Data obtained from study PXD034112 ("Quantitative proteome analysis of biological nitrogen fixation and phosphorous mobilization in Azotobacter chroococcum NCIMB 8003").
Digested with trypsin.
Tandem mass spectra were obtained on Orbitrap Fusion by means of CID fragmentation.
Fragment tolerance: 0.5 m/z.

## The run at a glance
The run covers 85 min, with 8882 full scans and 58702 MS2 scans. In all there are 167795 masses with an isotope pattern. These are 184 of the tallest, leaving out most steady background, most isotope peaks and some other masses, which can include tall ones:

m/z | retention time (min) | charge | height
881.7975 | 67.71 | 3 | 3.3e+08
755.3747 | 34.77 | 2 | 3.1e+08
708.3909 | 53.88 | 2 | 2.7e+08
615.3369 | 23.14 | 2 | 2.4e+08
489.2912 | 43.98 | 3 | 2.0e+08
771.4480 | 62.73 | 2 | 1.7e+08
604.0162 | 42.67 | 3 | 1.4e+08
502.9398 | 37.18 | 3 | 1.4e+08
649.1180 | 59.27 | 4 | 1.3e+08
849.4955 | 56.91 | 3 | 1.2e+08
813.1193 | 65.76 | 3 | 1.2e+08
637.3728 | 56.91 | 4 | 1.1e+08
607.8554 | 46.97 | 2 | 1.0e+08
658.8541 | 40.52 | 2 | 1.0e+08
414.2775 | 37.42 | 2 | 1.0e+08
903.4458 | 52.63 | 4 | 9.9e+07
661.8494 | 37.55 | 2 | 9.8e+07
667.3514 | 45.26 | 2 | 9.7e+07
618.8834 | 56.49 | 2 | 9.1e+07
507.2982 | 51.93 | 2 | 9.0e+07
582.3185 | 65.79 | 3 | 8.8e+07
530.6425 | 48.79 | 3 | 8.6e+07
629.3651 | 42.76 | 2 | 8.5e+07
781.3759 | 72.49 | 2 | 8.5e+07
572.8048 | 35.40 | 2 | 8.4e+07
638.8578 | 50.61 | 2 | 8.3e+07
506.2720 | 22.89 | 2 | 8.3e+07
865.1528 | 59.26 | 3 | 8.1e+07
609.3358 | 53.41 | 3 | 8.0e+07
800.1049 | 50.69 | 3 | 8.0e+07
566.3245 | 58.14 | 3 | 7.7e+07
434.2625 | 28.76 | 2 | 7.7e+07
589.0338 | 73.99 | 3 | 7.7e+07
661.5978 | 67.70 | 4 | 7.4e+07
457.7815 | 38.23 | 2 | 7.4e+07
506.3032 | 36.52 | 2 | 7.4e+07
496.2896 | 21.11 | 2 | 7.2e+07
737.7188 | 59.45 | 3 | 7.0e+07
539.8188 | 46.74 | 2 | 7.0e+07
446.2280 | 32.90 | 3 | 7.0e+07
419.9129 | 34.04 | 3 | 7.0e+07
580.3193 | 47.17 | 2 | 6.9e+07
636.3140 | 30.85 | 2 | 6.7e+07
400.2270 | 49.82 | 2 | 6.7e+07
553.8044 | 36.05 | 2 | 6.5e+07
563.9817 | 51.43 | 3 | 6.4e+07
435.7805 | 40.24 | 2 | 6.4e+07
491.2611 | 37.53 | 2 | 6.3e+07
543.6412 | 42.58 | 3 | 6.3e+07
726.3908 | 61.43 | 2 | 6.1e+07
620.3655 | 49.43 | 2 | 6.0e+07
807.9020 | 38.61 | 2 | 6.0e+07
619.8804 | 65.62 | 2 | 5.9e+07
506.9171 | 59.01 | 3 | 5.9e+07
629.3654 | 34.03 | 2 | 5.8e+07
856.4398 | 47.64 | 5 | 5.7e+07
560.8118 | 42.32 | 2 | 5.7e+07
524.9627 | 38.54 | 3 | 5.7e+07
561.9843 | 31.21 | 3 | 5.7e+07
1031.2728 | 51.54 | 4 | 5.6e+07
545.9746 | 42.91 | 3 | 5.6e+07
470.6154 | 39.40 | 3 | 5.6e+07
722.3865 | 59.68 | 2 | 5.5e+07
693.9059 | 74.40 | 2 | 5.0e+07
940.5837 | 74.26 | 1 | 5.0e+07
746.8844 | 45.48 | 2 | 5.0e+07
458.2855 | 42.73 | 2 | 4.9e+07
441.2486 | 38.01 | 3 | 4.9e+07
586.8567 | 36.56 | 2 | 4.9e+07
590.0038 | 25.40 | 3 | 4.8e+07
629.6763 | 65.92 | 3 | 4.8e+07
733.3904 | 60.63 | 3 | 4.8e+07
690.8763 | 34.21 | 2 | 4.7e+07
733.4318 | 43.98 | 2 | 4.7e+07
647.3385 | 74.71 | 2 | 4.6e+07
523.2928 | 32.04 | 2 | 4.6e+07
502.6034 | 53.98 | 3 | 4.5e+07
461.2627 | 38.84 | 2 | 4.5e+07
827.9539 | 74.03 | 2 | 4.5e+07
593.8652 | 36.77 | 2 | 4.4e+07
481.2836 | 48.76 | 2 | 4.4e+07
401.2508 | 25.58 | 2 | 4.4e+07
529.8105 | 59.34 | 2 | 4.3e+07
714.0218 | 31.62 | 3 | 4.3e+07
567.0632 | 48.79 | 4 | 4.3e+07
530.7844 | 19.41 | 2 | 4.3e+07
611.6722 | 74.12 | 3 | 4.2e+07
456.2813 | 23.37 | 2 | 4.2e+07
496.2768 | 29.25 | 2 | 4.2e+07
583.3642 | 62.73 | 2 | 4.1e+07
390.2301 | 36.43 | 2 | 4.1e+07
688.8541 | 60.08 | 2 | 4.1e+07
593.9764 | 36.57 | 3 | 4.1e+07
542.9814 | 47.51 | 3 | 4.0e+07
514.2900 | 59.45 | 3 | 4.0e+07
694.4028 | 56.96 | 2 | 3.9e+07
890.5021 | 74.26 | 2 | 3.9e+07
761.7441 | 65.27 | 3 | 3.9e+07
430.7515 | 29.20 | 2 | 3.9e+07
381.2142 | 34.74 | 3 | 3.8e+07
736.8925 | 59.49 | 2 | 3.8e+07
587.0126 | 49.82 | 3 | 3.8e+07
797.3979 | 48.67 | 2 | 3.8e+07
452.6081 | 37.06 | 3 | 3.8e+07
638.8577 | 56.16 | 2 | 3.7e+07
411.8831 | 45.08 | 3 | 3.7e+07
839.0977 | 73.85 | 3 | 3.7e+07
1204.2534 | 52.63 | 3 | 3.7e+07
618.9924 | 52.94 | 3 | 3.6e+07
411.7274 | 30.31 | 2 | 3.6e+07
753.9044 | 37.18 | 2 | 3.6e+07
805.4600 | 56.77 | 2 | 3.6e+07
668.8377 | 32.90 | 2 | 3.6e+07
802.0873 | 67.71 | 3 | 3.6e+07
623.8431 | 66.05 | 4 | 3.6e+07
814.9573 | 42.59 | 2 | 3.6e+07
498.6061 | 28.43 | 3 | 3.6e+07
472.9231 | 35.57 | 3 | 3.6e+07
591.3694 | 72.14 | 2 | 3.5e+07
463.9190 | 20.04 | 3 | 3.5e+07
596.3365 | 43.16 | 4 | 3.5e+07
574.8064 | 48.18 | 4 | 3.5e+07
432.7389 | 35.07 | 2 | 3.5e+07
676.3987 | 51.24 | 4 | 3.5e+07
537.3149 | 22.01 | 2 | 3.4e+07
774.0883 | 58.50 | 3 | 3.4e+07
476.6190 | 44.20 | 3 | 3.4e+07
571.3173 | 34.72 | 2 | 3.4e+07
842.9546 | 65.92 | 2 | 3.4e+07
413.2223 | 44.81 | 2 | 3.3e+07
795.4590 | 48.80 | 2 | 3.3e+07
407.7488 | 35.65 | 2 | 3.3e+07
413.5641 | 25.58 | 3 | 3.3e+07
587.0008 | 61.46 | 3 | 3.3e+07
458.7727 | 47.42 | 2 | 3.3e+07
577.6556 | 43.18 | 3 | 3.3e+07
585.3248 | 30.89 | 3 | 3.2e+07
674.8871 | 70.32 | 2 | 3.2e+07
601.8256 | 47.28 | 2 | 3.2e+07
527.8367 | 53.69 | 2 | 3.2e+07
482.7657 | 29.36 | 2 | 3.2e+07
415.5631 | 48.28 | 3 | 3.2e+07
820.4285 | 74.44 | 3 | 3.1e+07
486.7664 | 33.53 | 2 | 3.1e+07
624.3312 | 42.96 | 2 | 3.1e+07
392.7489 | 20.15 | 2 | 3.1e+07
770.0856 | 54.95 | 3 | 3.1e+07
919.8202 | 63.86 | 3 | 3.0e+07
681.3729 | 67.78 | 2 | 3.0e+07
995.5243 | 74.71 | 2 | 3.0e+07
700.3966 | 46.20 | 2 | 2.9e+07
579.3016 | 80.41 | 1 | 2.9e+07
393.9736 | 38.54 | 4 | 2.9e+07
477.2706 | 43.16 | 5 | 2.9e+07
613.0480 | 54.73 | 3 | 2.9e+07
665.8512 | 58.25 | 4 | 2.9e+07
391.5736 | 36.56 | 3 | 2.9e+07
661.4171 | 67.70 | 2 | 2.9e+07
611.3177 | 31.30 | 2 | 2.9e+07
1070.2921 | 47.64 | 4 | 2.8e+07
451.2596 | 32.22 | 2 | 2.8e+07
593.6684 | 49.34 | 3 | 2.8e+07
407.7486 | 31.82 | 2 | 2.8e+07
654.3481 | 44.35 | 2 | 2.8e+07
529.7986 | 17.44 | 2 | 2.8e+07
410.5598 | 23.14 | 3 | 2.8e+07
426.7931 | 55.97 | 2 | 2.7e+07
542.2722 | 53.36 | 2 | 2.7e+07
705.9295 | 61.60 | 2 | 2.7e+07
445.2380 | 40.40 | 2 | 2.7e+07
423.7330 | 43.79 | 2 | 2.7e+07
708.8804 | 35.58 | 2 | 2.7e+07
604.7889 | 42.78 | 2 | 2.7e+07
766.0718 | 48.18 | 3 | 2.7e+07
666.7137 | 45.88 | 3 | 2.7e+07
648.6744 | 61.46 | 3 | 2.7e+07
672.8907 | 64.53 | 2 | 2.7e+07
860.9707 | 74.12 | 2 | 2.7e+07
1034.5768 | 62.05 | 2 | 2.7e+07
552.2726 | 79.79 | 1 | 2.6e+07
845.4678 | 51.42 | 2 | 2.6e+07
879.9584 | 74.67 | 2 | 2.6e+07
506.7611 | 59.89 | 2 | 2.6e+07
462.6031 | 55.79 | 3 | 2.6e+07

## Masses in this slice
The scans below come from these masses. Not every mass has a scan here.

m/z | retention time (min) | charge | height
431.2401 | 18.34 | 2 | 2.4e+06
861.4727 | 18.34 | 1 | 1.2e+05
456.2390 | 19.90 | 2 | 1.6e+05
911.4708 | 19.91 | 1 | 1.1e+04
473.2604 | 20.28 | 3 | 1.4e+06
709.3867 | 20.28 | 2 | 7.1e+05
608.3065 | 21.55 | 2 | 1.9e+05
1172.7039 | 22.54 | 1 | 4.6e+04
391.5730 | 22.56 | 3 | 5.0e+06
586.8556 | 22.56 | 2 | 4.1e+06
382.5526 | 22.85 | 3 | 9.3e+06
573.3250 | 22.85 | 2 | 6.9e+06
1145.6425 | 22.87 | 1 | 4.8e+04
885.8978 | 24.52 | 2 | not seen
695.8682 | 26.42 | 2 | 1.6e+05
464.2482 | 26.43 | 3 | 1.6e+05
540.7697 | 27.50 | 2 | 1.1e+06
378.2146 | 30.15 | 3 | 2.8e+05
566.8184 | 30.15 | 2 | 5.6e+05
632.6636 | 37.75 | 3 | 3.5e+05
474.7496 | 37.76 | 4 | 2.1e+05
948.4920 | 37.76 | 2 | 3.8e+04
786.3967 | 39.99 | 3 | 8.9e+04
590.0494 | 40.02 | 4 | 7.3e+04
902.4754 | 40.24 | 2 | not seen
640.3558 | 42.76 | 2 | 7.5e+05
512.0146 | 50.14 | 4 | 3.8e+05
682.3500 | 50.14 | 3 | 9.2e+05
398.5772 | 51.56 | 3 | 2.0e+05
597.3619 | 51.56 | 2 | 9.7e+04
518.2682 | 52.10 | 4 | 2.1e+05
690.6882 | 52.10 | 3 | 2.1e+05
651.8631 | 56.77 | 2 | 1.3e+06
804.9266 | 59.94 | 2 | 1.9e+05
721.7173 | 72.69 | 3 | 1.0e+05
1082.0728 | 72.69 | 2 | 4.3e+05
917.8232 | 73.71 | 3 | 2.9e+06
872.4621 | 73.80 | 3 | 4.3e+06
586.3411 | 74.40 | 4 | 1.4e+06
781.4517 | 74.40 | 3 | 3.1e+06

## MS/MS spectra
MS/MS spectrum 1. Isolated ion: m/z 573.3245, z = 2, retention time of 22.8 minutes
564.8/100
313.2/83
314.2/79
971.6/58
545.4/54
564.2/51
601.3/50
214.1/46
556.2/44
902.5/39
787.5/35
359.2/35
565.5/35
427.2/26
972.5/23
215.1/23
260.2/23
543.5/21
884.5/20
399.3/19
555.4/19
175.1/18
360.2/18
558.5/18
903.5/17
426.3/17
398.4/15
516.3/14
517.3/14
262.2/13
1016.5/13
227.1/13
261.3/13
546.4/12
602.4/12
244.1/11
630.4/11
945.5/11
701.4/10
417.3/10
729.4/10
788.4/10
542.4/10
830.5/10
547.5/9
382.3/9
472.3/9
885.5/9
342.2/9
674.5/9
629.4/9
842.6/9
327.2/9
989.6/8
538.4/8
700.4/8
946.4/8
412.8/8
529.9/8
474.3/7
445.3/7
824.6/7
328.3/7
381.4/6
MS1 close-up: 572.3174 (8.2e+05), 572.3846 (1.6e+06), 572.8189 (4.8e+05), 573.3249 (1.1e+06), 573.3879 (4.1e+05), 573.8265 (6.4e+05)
Candidates, best first: {"SRDLEKLER": "high, 99%"}
Peak labels:
175.1 → y1
227.1 → b2-17
244.1 → b2
342.2 → b3-17
359.2 → b3
399.3 → y3-18
412.8 → b7-18^2
417.3 → y3
472.3 → b4
529.9 → y8^2
545.4 → y4
546.4 → y4 iso1
564.2 → precursor-18^2
601.3 → b5
602.4 → b5 iso1
674.5 → y5
701.4 → a6
729.4 → b6
787.5 → y6
788.4 → y6 iso1
824.6 → b7-18
842.6 → b7
884.5 → y7-18
902.5 → y7
903.5 → y7 iso1
971.6 → b8
972.5 → b8 iso1

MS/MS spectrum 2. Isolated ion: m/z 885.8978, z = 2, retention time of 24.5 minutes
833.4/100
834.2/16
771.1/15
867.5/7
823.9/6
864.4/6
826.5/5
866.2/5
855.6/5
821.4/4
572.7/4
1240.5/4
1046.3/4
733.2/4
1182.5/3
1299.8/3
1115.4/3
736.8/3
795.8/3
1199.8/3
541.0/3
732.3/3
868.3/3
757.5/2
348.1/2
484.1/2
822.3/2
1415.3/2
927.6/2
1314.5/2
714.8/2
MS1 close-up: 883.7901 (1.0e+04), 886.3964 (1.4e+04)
Candidates, best first: unknown

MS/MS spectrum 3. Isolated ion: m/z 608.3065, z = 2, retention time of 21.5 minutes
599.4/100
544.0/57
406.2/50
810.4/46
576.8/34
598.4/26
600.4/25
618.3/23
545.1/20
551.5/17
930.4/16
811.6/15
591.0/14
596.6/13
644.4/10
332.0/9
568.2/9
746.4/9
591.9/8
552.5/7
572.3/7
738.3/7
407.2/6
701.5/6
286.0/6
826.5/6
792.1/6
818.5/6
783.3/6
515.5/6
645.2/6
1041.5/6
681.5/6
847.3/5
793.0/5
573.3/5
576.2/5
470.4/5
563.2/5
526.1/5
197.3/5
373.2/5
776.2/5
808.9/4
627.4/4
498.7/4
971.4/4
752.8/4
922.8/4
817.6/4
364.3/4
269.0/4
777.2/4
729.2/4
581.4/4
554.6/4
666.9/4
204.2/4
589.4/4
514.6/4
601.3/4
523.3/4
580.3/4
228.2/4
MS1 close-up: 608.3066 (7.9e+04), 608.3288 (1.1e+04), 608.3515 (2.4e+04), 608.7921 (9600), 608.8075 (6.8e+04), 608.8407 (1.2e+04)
Candidates, best first: {"ERIAQPDC(cam)AR": "high, 99%"}
Peak labels:
228.2 → y2-18
406.2 → y3
407.2 → y3 iso1
470.4 → b4
544.0 → y9^2
580.3 → b5-18
581.4 → b5-17
598.4 → b5
599.4 → precursor-18^2
618.3 → y5
746.4 → y6
810.4 → b7
811.6 → b7 iso1
930.4 → y8
1041.5 → b9

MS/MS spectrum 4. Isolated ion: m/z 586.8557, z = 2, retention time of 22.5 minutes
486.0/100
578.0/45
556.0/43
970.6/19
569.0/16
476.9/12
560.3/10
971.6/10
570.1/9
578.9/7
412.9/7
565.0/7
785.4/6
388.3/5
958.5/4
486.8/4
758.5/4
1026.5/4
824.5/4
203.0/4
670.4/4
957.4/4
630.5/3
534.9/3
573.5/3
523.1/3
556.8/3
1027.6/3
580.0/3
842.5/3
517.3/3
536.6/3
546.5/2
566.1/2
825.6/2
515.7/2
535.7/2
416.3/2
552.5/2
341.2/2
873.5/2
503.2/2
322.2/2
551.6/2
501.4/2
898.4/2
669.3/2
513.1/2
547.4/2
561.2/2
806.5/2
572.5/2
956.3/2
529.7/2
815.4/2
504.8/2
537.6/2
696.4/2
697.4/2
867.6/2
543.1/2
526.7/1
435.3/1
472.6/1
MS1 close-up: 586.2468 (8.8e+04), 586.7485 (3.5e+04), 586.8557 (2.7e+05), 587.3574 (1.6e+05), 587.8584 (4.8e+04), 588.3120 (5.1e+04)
Candidates, best first: {"TTPDKIEIKK": "high, 99%"}
Peak labels:
203.0 → b2
388.3 → y3
476.9 → y8-18^2
486.0 → y8^2
517.3 → y4
578.0 → precursor-18^2
630.5 → y5
758.5 → y6
785.4 → b7
873.5 → y7
970.6 → y8
971.6 → y8 iso1
1026.5 → b9
1027.6 → b9 iso1

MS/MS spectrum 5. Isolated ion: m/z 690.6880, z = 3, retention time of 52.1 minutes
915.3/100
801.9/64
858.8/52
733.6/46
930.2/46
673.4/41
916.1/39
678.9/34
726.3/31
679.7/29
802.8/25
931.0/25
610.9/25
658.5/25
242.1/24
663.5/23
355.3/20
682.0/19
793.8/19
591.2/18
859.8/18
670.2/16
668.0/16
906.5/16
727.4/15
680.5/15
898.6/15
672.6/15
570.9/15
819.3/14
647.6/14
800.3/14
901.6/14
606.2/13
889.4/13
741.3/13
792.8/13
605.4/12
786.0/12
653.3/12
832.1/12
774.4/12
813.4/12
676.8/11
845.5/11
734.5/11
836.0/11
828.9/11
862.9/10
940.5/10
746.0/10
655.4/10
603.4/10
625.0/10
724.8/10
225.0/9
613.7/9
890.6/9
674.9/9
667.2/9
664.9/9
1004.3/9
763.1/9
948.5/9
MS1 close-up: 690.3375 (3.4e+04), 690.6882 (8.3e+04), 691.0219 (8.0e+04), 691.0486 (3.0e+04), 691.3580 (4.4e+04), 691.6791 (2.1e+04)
Candidates, best first: {"LQLIHPLDHNYYEVC(cam)R": "high, 99%"}
Peak labels:
242.1 → b2
355.3 → b3
570.9 → y8^2
591.2 → b10^2
605.4 → b5
726.3 → y5
727.4 → y5 iso1
733.6 → y11^2
801.9 → y12^2
858.8 → y13^2
889.4 → y6
915.3 → y14^2
948.5 → b15^2

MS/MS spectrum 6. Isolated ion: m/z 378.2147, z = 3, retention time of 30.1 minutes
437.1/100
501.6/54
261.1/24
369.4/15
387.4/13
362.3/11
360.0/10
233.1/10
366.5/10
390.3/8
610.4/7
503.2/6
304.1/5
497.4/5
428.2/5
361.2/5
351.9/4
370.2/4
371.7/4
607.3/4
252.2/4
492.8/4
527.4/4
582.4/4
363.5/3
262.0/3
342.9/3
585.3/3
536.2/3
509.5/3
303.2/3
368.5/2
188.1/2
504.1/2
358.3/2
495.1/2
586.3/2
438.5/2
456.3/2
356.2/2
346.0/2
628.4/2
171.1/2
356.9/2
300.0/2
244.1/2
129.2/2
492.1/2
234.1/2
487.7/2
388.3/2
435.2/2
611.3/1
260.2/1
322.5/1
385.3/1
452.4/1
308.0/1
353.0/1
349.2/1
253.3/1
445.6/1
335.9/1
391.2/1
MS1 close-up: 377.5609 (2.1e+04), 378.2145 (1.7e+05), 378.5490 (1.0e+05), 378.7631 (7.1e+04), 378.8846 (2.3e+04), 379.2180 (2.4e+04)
Candidates, best first: {"MEVAAKLSGAR": "high, 99%"}
Peak labels:
233.1 → a2
261.1 → b2
303.2 → y3
351.9 → y7^2
360.0 → b3
387.4 → y8^2
390.3 → y4
391.2 → y4 iso1
437.1 → y9^2
501.6 → y10^2
503.2 → y5
504.1 → y5 iso1

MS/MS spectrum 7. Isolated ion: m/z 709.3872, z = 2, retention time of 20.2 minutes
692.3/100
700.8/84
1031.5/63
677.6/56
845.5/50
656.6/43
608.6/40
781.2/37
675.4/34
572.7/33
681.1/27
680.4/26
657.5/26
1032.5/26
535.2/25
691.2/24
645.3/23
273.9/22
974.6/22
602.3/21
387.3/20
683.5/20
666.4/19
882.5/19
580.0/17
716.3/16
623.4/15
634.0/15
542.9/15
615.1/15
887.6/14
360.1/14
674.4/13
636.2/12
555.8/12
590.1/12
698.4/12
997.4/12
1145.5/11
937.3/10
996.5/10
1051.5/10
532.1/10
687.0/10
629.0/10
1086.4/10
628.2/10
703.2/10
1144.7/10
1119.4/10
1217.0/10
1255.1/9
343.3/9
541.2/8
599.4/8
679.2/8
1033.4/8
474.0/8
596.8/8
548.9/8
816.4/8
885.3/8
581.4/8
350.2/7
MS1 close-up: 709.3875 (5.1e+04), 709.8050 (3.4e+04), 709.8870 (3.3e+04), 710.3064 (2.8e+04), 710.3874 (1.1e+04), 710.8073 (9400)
Candidates, best first: {"MAALGEENAKAGKK": "high, 99%"}
Peak labels:
273.9 → b3
387.3 → b4
572.7 → y11^2 or b12^2
602.3 → y6
608.6 → y12^2
700.8 → precursor-18^2
716.3 → y7
816.4 → b8
845.5 → y8
974.6 → y9
997.4 → b10-18
1031.5 → y10
1032.5 → y10 iso1
1086.4 → b11
1144.7 → y11

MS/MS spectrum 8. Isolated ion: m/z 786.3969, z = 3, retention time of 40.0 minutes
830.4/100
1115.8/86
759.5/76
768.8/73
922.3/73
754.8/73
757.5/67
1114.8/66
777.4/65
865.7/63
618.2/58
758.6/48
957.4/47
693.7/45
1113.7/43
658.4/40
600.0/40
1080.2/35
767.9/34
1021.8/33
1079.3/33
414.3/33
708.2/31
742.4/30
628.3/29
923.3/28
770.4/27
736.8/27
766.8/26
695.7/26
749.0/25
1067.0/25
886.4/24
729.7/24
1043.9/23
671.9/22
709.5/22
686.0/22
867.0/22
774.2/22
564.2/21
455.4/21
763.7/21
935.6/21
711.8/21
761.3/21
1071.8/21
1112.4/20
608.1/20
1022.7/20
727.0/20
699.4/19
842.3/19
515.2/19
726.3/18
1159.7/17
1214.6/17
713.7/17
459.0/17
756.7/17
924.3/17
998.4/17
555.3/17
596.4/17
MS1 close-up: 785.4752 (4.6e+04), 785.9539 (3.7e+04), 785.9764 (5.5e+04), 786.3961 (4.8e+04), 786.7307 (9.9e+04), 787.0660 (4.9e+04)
Candidates, best first: {"KADEALAAAQRAQQTADEANER": "high, 99%"}
Peak labels:
515.2 → b5
618.2 → y5
628.3 → b6
699.4 → b7
727.0 → b14^2
770.4 → b8
777.4 → b15^2
830.4 → y15^2
865.7 → y16^2
922.3 → y17^2
957.4 → y18^2
1021.8 → y19^2
1079.3 → y20^2
1114.8 → y21^2

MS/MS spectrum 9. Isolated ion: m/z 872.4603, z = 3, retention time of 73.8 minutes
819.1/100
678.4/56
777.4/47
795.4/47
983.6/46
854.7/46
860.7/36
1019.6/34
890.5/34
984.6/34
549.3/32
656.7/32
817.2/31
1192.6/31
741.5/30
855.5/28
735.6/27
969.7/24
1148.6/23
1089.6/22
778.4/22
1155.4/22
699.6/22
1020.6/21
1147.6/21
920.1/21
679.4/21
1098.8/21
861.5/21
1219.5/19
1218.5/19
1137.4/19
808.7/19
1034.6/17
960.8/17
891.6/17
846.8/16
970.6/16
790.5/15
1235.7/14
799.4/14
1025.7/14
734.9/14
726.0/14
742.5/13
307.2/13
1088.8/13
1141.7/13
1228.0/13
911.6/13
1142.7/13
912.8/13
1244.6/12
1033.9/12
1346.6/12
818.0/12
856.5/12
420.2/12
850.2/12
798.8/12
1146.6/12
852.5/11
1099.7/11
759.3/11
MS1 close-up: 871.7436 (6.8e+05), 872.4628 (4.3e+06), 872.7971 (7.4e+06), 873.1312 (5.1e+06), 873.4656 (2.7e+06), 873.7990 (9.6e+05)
Candidates, best first: {"LTERQIEIGTQQAQEIVEEIC(cam)K": "high, 99%"}
Peak labels:
307.2 → y2
420.2 → y3
549.3 → y4
678.4 → y5
679.4 → y5 iso1
699.6 → b12^2
726.0 → b13-18^2
734.9 → b13^2
741.5 → b6
742.5 → b6 iso1
777.4 → y6
778.4 → y6 iso1
817.2 → y14^2
852.5 → b7-18
890.5 → y7
891.6 → y7 iso1
920.1 → b16^2
969.7 → b17^2
983.6 → b8
984.6 → b8 iso1
1019.6 → y8
1020.6 → y8 iso1
1089.6 → b19-18^2
1098.8 → b19^2
1141.7 → b10
1147.6 → y9
1155.4 → b20^2
1218.5 → y10
1346.6 → y11

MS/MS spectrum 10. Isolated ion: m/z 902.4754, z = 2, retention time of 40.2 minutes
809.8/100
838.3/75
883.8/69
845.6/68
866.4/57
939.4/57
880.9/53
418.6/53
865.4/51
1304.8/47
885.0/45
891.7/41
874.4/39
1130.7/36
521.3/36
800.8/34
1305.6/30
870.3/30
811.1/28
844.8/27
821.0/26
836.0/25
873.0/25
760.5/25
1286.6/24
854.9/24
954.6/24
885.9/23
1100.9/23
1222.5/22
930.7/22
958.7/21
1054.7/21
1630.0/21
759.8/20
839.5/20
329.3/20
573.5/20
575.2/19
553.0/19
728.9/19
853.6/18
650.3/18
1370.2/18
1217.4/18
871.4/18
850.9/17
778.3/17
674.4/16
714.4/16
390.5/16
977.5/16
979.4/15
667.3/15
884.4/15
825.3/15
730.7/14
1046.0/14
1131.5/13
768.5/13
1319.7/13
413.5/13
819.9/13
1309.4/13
Candidates, best first: {"ADVTISYDHKVTGLER": "fairly high, 90%"}
Peak labels:
575.2 → y5
674.4 → y6
809.8 → y14^2
865.4 → b8
939.4 → y8
1054.7 → y9
1130.7 → b10
1217.4 → y10
1304.8 → y11
1305.6 → y11 iso1
1630.0 → b15

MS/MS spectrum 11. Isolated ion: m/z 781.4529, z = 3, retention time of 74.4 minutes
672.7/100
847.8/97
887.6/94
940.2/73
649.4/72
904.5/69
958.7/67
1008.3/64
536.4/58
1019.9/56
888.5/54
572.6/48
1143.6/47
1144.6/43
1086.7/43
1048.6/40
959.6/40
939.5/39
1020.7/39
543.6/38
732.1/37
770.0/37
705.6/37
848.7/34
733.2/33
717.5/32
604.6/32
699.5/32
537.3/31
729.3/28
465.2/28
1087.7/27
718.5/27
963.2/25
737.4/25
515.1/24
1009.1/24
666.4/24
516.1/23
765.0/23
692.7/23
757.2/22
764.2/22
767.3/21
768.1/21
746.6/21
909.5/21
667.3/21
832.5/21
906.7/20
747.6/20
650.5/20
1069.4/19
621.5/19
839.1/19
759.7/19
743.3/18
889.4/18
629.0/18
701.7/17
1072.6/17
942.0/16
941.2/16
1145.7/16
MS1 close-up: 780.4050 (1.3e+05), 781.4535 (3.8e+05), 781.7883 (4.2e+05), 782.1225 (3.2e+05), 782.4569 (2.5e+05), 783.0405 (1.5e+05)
Candidates, best first: {"DLVHAIPYYAIQAGLLTVEKK": "high, 99%"}
Peak labels:
465.2 → b4
536.4 → b5
572.6 → b10^2
629.0 → b11^2
649.4 → b6
650.5 → b6 iso1
672.7 → y18^3
705.6 → y19^3
717.5 → y6
746.6 → b7
757.2 → b14^2
847.8 → y15^2
887.6 → y8
888.5 → y8 iso1
904.5 → y16^2
909.5 → b8
939.5 → y17^2
958.7 → y9
959.6 → y9 iso1
1008.3 → y18^2
1072.6 → b9
1086.7 → y10
1087.7 → y10 iso1
1143.6 → b10
1144.6 → b10 iso1

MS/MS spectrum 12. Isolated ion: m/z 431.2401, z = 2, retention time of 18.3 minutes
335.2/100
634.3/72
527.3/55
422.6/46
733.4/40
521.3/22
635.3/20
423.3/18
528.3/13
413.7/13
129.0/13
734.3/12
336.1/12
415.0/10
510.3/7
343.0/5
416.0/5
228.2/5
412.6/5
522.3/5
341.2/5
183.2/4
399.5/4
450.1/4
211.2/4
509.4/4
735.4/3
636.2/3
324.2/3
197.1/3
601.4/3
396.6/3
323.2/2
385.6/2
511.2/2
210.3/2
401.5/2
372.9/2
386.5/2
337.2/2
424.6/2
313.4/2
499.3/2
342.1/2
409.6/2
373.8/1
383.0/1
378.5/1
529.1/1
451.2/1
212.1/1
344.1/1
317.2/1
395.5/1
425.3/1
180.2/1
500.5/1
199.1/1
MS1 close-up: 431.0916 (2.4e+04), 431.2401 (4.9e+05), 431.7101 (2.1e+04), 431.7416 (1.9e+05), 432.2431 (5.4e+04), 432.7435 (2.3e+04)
Candidates, best first: {"KVLADC(cam)R": "high, 99%"}
Peak labels:
210.3 → b2-18
211.2 → b2-17
228.2 → b2
323.2 → b3-18
324.2 → b3-17
335.2 → y2
341.2 → b3
422.6 → precursor-18^2
450.1 → y3
451.2 → y3 iso1
509.4 → b5-18
510.3 → b5-17
511.2 → b5-17 iso1
521.3 → y4
522.3 → y4 iso1
527.3 → b5
528.3 → b5 iso1
634.3 → y5
635.3 → y5 iso1
733.4 → y6
734.3 → y6 iso1

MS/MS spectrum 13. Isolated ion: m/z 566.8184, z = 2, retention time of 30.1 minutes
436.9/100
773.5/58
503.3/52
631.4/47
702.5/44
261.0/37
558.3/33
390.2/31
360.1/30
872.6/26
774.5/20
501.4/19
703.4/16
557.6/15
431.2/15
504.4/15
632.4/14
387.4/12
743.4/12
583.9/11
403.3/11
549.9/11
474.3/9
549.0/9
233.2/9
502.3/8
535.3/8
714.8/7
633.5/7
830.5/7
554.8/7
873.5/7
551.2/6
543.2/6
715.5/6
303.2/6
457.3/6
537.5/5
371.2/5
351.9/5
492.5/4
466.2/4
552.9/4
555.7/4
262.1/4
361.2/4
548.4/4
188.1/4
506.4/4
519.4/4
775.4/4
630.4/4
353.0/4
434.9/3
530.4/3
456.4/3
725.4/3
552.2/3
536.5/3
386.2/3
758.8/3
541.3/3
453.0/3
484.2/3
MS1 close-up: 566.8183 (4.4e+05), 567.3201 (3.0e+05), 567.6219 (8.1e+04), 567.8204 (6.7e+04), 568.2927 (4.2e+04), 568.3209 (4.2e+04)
The same neutral mass as scan 6, in a different charge state and at about the same time. Recurring here: scan 6's b2, b3, y3, y4, y5, y8^2, y9^2 and y10^2.
Candidates, best first: {"MEVAAKLSGAR": "high, 99%"}
Peak labels:
233.2 → a2
261.0 → b2
303.2 → y3
360.1 → b3
361.2 → b3 iso1
387.4 → y8^2
390.2 → y4
403.3 → a4
431.2 → b4
436.9 → y9^2
474.3 → a5
484.2 → b5-18
501.4 → y10^2
503.3 → y5
504.4 → y5 iso1
630.4 → b6
631.4 → y6
632.4 → y6 iso1
702.5 → y7
703.4 → y7 iso1
715.5 → a7
725.4 → b7-18
743.4 → b7
773.5 → y8
774.5 → y8 iso1
830.5 → b8
872.6 → y9
873.5 → y9 iso1

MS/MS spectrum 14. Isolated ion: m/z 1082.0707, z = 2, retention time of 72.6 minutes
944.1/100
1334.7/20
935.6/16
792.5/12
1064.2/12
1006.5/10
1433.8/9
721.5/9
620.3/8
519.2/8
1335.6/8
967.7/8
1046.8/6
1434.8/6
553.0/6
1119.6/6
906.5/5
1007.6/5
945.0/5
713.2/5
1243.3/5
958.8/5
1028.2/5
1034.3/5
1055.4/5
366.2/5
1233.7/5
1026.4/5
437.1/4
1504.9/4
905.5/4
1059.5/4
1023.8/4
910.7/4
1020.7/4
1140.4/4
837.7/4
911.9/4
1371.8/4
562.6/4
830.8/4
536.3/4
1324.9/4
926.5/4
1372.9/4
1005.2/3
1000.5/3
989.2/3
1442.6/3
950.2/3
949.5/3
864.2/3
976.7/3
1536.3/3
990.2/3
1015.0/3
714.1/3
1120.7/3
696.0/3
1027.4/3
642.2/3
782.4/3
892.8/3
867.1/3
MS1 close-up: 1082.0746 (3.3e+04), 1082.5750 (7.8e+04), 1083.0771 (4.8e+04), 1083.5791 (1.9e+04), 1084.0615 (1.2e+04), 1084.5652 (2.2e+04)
Candidates, best first: {"YLPNGNAVTNITLATTDAWK": "high, 99%"}
Peak labels:
519.2 → y4
620.3 → y5
642.2 → b6-17
721.5 → y6
792.5 → y7
905.5 → y8
944.1 → y18^2
1006.5 → y9
1007.6 → y9 iso1
1026.4 → b10-18
1027.4 → b10-18 iso1
1119.6 → y10
1120.7 → y10 iso1
1233.7 → y11
1334.7 → y12
1335.6 → y12 iso1
1371.8 → b13
1372.9 → b13 iso1
1433.8 → y13
1434.8 → y13 iso1
1504.9 → y14

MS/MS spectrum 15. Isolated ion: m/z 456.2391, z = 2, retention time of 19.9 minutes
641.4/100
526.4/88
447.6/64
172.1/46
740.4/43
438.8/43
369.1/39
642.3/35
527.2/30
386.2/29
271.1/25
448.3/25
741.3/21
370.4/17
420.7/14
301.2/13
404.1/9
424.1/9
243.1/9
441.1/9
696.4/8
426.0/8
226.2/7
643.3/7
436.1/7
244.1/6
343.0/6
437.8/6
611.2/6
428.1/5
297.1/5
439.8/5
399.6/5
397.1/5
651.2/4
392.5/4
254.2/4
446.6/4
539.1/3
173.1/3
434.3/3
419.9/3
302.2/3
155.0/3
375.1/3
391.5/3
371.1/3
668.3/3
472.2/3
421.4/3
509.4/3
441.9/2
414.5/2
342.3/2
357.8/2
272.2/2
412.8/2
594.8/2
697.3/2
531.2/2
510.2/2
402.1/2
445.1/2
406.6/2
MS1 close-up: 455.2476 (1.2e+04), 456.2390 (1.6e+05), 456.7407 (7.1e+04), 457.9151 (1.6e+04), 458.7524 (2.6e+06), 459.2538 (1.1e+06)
Candidates, best first: {"GNVDPQGPK": "high, 99%"}
Peak labels:
172.1 → b2
226.2 → y2-18
243.1 → a3
254.2 → b3-17
271.1 → b3
301.2 → y3
369.1 → b4-17
386.2 → b4
447.6 → precursor-18^2
526.4 → y5
527.2 → y5 iso1
641.4 → y6
642.3 → y6 iso1
651.2 → b7-17
668.3 → b7
740.4 → y7
741.3 → y7 iso1

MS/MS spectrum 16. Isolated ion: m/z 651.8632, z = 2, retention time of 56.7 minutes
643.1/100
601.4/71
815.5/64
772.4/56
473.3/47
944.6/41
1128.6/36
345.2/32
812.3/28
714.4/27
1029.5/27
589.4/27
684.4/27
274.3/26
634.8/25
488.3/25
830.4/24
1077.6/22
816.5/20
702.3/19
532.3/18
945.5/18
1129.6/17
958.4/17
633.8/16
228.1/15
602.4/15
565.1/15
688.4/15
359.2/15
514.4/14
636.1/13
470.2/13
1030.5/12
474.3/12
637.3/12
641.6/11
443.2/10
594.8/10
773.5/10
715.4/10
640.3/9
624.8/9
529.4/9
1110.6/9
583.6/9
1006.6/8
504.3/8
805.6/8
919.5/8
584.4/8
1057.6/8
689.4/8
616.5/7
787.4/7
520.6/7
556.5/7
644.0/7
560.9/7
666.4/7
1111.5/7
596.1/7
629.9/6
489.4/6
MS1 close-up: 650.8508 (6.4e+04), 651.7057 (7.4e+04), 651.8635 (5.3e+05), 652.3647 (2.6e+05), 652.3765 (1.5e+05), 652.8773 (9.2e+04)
Candidates, best first: {"SSALETLQQAVR": "high, 99%"}
Peak labels:
228.1 → b3-18
274.3 → y2
345.2 → y3
359.2 → b4
470.2 → b5-18
473.3 → y4
474.3 → y4 iso1
488.3 → b5
489.4 → b5 iso1
529.4 → y9^2
565.1 → y10^2
589.4 → b6
601.4 → y5
602.4 → y5 iso1
643.1 → precursor-18^2
684.4 → b7-18
702.3 → b7
714.4 → y6
715.4 → y6 iso1
815.5 → y7
816.5 → y7 iso1
830.4 → b8
944.6 → y8
945.5 → y8 iso1
958.4 → b9
1029.5 → b10
1030.5 → b10 iso1
1057.6 → y9
1110.6 → b11-18
1128.6 → y10
1129.6 → y10 iso1

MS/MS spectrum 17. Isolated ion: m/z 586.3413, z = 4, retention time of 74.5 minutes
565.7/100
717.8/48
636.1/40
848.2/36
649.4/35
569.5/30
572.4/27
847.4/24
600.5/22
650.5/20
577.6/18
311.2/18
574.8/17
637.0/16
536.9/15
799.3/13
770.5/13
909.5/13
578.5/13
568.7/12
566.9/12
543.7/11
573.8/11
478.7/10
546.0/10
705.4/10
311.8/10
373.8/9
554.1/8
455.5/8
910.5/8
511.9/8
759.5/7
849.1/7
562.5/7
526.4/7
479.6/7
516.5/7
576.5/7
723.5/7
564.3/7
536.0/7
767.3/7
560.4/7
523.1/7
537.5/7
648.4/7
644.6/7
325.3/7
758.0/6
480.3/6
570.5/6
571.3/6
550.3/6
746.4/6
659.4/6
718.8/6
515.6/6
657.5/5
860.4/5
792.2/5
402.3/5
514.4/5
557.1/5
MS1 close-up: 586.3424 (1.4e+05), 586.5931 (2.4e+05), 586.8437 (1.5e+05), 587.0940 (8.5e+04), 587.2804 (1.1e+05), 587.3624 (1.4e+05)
Same neutral mass as scan 11, at another charge and at about the same time. Shared peaks include scan 11's b6, b7, b8, b10^2 and y15^2.
Candidates, best first: {"DLVHAIPYYAIQAGLLTVEKK": "high, 99%"}
Peak labels:
373.8 → b7^2
536.9 → b9^2
543.7 → y10^2
565.7 → y15^3
572.4 → b10^2
600.5 → y11^2
636.1 → y12^2
649.4 → b6
717.8 → y13^2
746.4 → b7
799.3 → y14^2
847.4 → y15^2
909.5 → b8
910.5 → b8 iso1

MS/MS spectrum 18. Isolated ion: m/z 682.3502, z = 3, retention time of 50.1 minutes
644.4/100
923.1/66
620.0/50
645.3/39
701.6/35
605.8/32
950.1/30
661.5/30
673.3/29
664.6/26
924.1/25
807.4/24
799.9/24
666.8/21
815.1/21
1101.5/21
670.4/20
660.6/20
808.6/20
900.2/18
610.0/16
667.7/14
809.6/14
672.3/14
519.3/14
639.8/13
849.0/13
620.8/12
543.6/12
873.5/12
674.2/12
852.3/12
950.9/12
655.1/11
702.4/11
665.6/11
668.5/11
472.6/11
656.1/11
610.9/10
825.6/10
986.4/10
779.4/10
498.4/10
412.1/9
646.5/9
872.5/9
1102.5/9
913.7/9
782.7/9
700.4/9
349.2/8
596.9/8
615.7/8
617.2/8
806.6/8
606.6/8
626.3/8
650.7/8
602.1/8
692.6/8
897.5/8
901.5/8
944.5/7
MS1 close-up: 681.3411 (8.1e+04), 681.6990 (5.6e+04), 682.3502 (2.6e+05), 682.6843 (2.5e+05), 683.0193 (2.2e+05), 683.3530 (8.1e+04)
Candidates, best first: {"SLTDQRVWDHYPVVSDK": "high, 99%"}
Peak labels:
349.2 → y3
620.0 → b10^2
626.3 → y6-18
644.4 → y6
645.3 → y6 iso1
692.6 → b11-18^2
701.6 → b11^2 or b6
807.4 → y7
815.1 → y13^2
849.0 → b14^2
872.5 → y14^2
923.1 → y15^2
944.5 → y8
950.1 → b16^2
986.4 → b8
1101.5 → b9
1102.5 → b9 iso1

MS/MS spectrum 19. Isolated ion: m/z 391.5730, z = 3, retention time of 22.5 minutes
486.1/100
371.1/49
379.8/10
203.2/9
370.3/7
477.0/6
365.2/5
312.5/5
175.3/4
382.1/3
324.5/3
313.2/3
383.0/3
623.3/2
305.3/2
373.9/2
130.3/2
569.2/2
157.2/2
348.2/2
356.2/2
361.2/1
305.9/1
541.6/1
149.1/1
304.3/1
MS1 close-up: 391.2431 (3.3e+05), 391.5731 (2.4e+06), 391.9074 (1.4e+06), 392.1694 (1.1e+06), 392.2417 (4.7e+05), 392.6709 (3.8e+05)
Candidates, best first: {"TTPDKIEIKK": "very low, 30%"}
Peak labels:
175.3 → a2
203.2 → b2
324.5 → y8^3
370.3 → y3-18
379.8 → y6^2
477.0 → y8-18^2
486.1 → y8^2

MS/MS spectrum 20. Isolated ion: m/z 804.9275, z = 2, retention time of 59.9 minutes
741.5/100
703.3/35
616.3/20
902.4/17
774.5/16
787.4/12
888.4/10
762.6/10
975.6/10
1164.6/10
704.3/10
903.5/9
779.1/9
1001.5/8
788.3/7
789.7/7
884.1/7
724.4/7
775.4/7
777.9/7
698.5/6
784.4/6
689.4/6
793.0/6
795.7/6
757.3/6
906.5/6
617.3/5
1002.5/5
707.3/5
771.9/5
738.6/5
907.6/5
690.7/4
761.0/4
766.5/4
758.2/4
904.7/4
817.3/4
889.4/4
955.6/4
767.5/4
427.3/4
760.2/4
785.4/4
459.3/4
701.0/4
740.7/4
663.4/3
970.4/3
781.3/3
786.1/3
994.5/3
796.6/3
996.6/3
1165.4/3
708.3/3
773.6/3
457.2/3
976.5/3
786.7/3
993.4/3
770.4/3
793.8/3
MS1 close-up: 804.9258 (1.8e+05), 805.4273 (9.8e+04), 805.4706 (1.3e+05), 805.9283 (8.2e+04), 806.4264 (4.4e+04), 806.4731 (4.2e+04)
Candidates, best first: {"LMTVYVQASPLAC(cam)R": "fairly high, 90%"}
Peak labels:
427.3 → b4-18
616.3 → y5
617.3 → y5 iso1
689.4 → b6-18
703.3 → y6
704.3 → y6 iso1
707.3 → b6
708.3 → b6 iso1
757.3 → y7-17
774.5 → y7
775.4 → y7 iso1
817.3 → b7-18
888.4 → b8-18
902.4 → y8
903.5 → y8 iso1
906.5 → b8
975.6 → b9-18
993.4 → b9
1001.5 → y9
1002.5 → y9 iso1
1164.6 → y10
1165.4 → y10 iso1

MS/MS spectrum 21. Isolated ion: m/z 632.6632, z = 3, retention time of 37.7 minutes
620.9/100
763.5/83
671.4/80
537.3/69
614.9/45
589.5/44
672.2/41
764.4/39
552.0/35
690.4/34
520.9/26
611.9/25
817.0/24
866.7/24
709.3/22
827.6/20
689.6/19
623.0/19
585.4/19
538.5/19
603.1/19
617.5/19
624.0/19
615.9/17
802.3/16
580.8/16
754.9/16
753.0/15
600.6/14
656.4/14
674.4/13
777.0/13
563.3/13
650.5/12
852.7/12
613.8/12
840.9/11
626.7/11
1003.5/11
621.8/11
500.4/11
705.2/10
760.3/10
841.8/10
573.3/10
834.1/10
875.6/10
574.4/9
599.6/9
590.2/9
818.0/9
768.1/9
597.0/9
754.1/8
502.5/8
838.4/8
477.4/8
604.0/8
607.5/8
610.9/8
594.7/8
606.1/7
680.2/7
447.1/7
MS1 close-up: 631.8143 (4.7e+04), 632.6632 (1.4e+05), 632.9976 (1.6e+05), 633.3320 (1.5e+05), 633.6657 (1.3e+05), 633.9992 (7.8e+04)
Candidates, best first: {"EIKFRPGTEEGDYQVK": "high, 99%"}
Peak labels:
537.3 → y4
538.5 → y4 iso1
552.0 → y14^3
563.3 → y10^2
594.7 → b10^2
611.9 → y11^2
623.0 → b11^2
656.4 → b5-18
671.4 → b12-18^2
674.4 → b5
680.2 → b12^2
709.3 → y6
763.5 → y13^2
827.6 → y14^2
838.4 → y7

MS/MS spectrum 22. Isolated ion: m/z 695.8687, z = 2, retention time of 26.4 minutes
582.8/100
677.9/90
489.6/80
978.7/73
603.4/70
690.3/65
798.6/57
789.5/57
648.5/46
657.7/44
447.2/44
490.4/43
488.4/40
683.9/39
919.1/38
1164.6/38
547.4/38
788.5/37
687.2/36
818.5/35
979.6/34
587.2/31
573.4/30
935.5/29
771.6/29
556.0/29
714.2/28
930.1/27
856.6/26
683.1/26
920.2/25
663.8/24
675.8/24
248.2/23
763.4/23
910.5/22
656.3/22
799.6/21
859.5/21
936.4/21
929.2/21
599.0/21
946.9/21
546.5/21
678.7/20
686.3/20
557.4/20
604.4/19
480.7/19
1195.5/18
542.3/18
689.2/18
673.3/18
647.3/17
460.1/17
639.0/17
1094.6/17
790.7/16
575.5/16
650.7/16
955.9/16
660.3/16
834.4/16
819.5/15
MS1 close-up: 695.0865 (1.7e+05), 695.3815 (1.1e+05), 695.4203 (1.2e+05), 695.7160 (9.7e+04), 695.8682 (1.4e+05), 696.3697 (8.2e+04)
Candidates, best first: {"LIADC(cam)KSGVSGAGR": "high, 99%"}
Peak labels:
447.2 → y5
546.5 → y6
547.4 → y11^2
573.4 → b5
582.8 → y12^2
603.4 → y7
604.4 → y7 iso1
687.2 → precursor-18^2
690.3 → y8
788.5 → b7
818.5 → y9
819.5 → y9 iso1
978.7 → y10
979.6 → y10 iso1
1164.6 → y12

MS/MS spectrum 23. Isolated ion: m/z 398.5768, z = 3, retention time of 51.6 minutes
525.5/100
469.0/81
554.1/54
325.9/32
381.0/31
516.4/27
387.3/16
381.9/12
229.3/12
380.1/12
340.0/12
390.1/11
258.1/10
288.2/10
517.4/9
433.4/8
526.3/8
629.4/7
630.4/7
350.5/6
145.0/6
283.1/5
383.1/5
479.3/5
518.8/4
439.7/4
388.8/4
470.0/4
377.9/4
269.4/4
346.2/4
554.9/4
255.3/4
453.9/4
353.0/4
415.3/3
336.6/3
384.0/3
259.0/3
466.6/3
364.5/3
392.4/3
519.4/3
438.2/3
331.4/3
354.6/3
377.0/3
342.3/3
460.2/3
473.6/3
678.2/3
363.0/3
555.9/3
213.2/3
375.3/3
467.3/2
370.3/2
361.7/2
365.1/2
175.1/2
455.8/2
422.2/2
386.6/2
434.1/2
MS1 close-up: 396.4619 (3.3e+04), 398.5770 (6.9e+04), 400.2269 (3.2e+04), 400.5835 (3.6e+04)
Candidates, best first: {"SGLAHVIEVLR": "high, 99%"}
Peak labels:
145.0 → b2
175.1 → y1
258.1 → b3
288.2 → y2
340.0 → b7^2
387.3 → y3
469.0 → y8^2
516.4 → y4 or y9-18^2
525.5 → y9^2
554.1 → y10^2
629.4 → y5

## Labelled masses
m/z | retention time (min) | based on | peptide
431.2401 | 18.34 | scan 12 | KVLADC(cam)R
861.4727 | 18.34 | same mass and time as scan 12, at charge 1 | KVLADC(cam)R
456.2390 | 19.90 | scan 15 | GNVDPQGPK
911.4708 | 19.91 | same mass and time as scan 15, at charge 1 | GNVDPQGPK
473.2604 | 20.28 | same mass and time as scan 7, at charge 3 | MAALGEENAKAGKK
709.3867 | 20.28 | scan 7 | MAALGEENAKAGKK
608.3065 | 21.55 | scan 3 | ERIAQPDC(cam)AR
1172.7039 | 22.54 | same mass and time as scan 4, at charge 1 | TTPDKIEIKK
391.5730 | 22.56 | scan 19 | TTPDKIEIKK (only a guess)
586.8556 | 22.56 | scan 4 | TTPDKIEIKK
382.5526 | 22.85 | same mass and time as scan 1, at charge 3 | SRDLEKLER
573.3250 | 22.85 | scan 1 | SRDLEKLER
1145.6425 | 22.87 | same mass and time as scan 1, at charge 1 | SRDLEKLER
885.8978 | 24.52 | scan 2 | unknown
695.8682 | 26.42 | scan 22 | LIADC(cam)KSGVSGAGR
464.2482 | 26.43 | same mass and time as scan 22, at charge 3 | LIADC(cam)KSGVSGAGR
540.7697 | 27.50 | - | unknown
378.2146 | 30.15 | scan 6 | MEVAAKLSGAR
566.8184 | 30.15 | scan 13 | MEVAAKLSGAR
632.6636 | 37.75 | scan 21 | EIKFRPGTEEGDYQVK
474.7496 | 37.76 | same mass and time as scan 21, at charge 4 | EIKFRPGTEEGDYQVK
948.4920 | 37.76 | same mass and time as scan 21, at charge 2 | EIKFRPGTEEGDYQVK
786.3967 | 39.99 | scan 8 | KADEALAAAQRAQQTADEANER
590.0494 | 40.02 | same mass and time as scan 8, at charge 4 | KADEALAAAQRAQQTADEANER
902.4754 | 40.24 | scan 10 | ADVTISYDHKVTGLER
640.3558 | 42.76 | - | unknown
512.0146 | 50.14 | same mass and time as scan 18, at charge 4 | SLTDQRVWDHYPVVSDK
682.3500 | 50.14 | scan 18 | SLTDQRVWDHYPVVSDK
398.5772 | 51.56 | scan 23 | SGLAHVIEVLR
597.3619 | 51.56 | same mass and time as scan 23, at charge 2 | SGLAHVIEVLR
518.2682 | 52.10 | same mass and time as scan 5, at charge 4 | LQLIHPLDHNYYEVC(cam)R
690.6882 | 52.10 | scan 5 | LQLIHPLDHNYYEVC(cam)R
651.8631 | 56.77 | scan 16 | SSALETLQQAVR
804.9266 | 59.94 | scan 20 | LMTVYVQASPLAC(cam)R
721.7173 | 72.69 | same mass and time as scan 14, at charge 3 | YLPNGNAVTNITLATTDAWK
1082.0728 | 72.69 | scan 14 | YLPNGNAVTNITLATTDAWK
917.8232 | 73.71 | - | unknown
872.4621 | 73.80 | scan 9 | LTERQIEIGTQQAQEIVEEIC(cam)K
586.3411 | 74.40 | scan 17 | DLVHAIPYYAIQAGLLTVEKK
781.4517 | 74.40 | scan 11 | DLVHAIPYYAIQAGLLTVEKK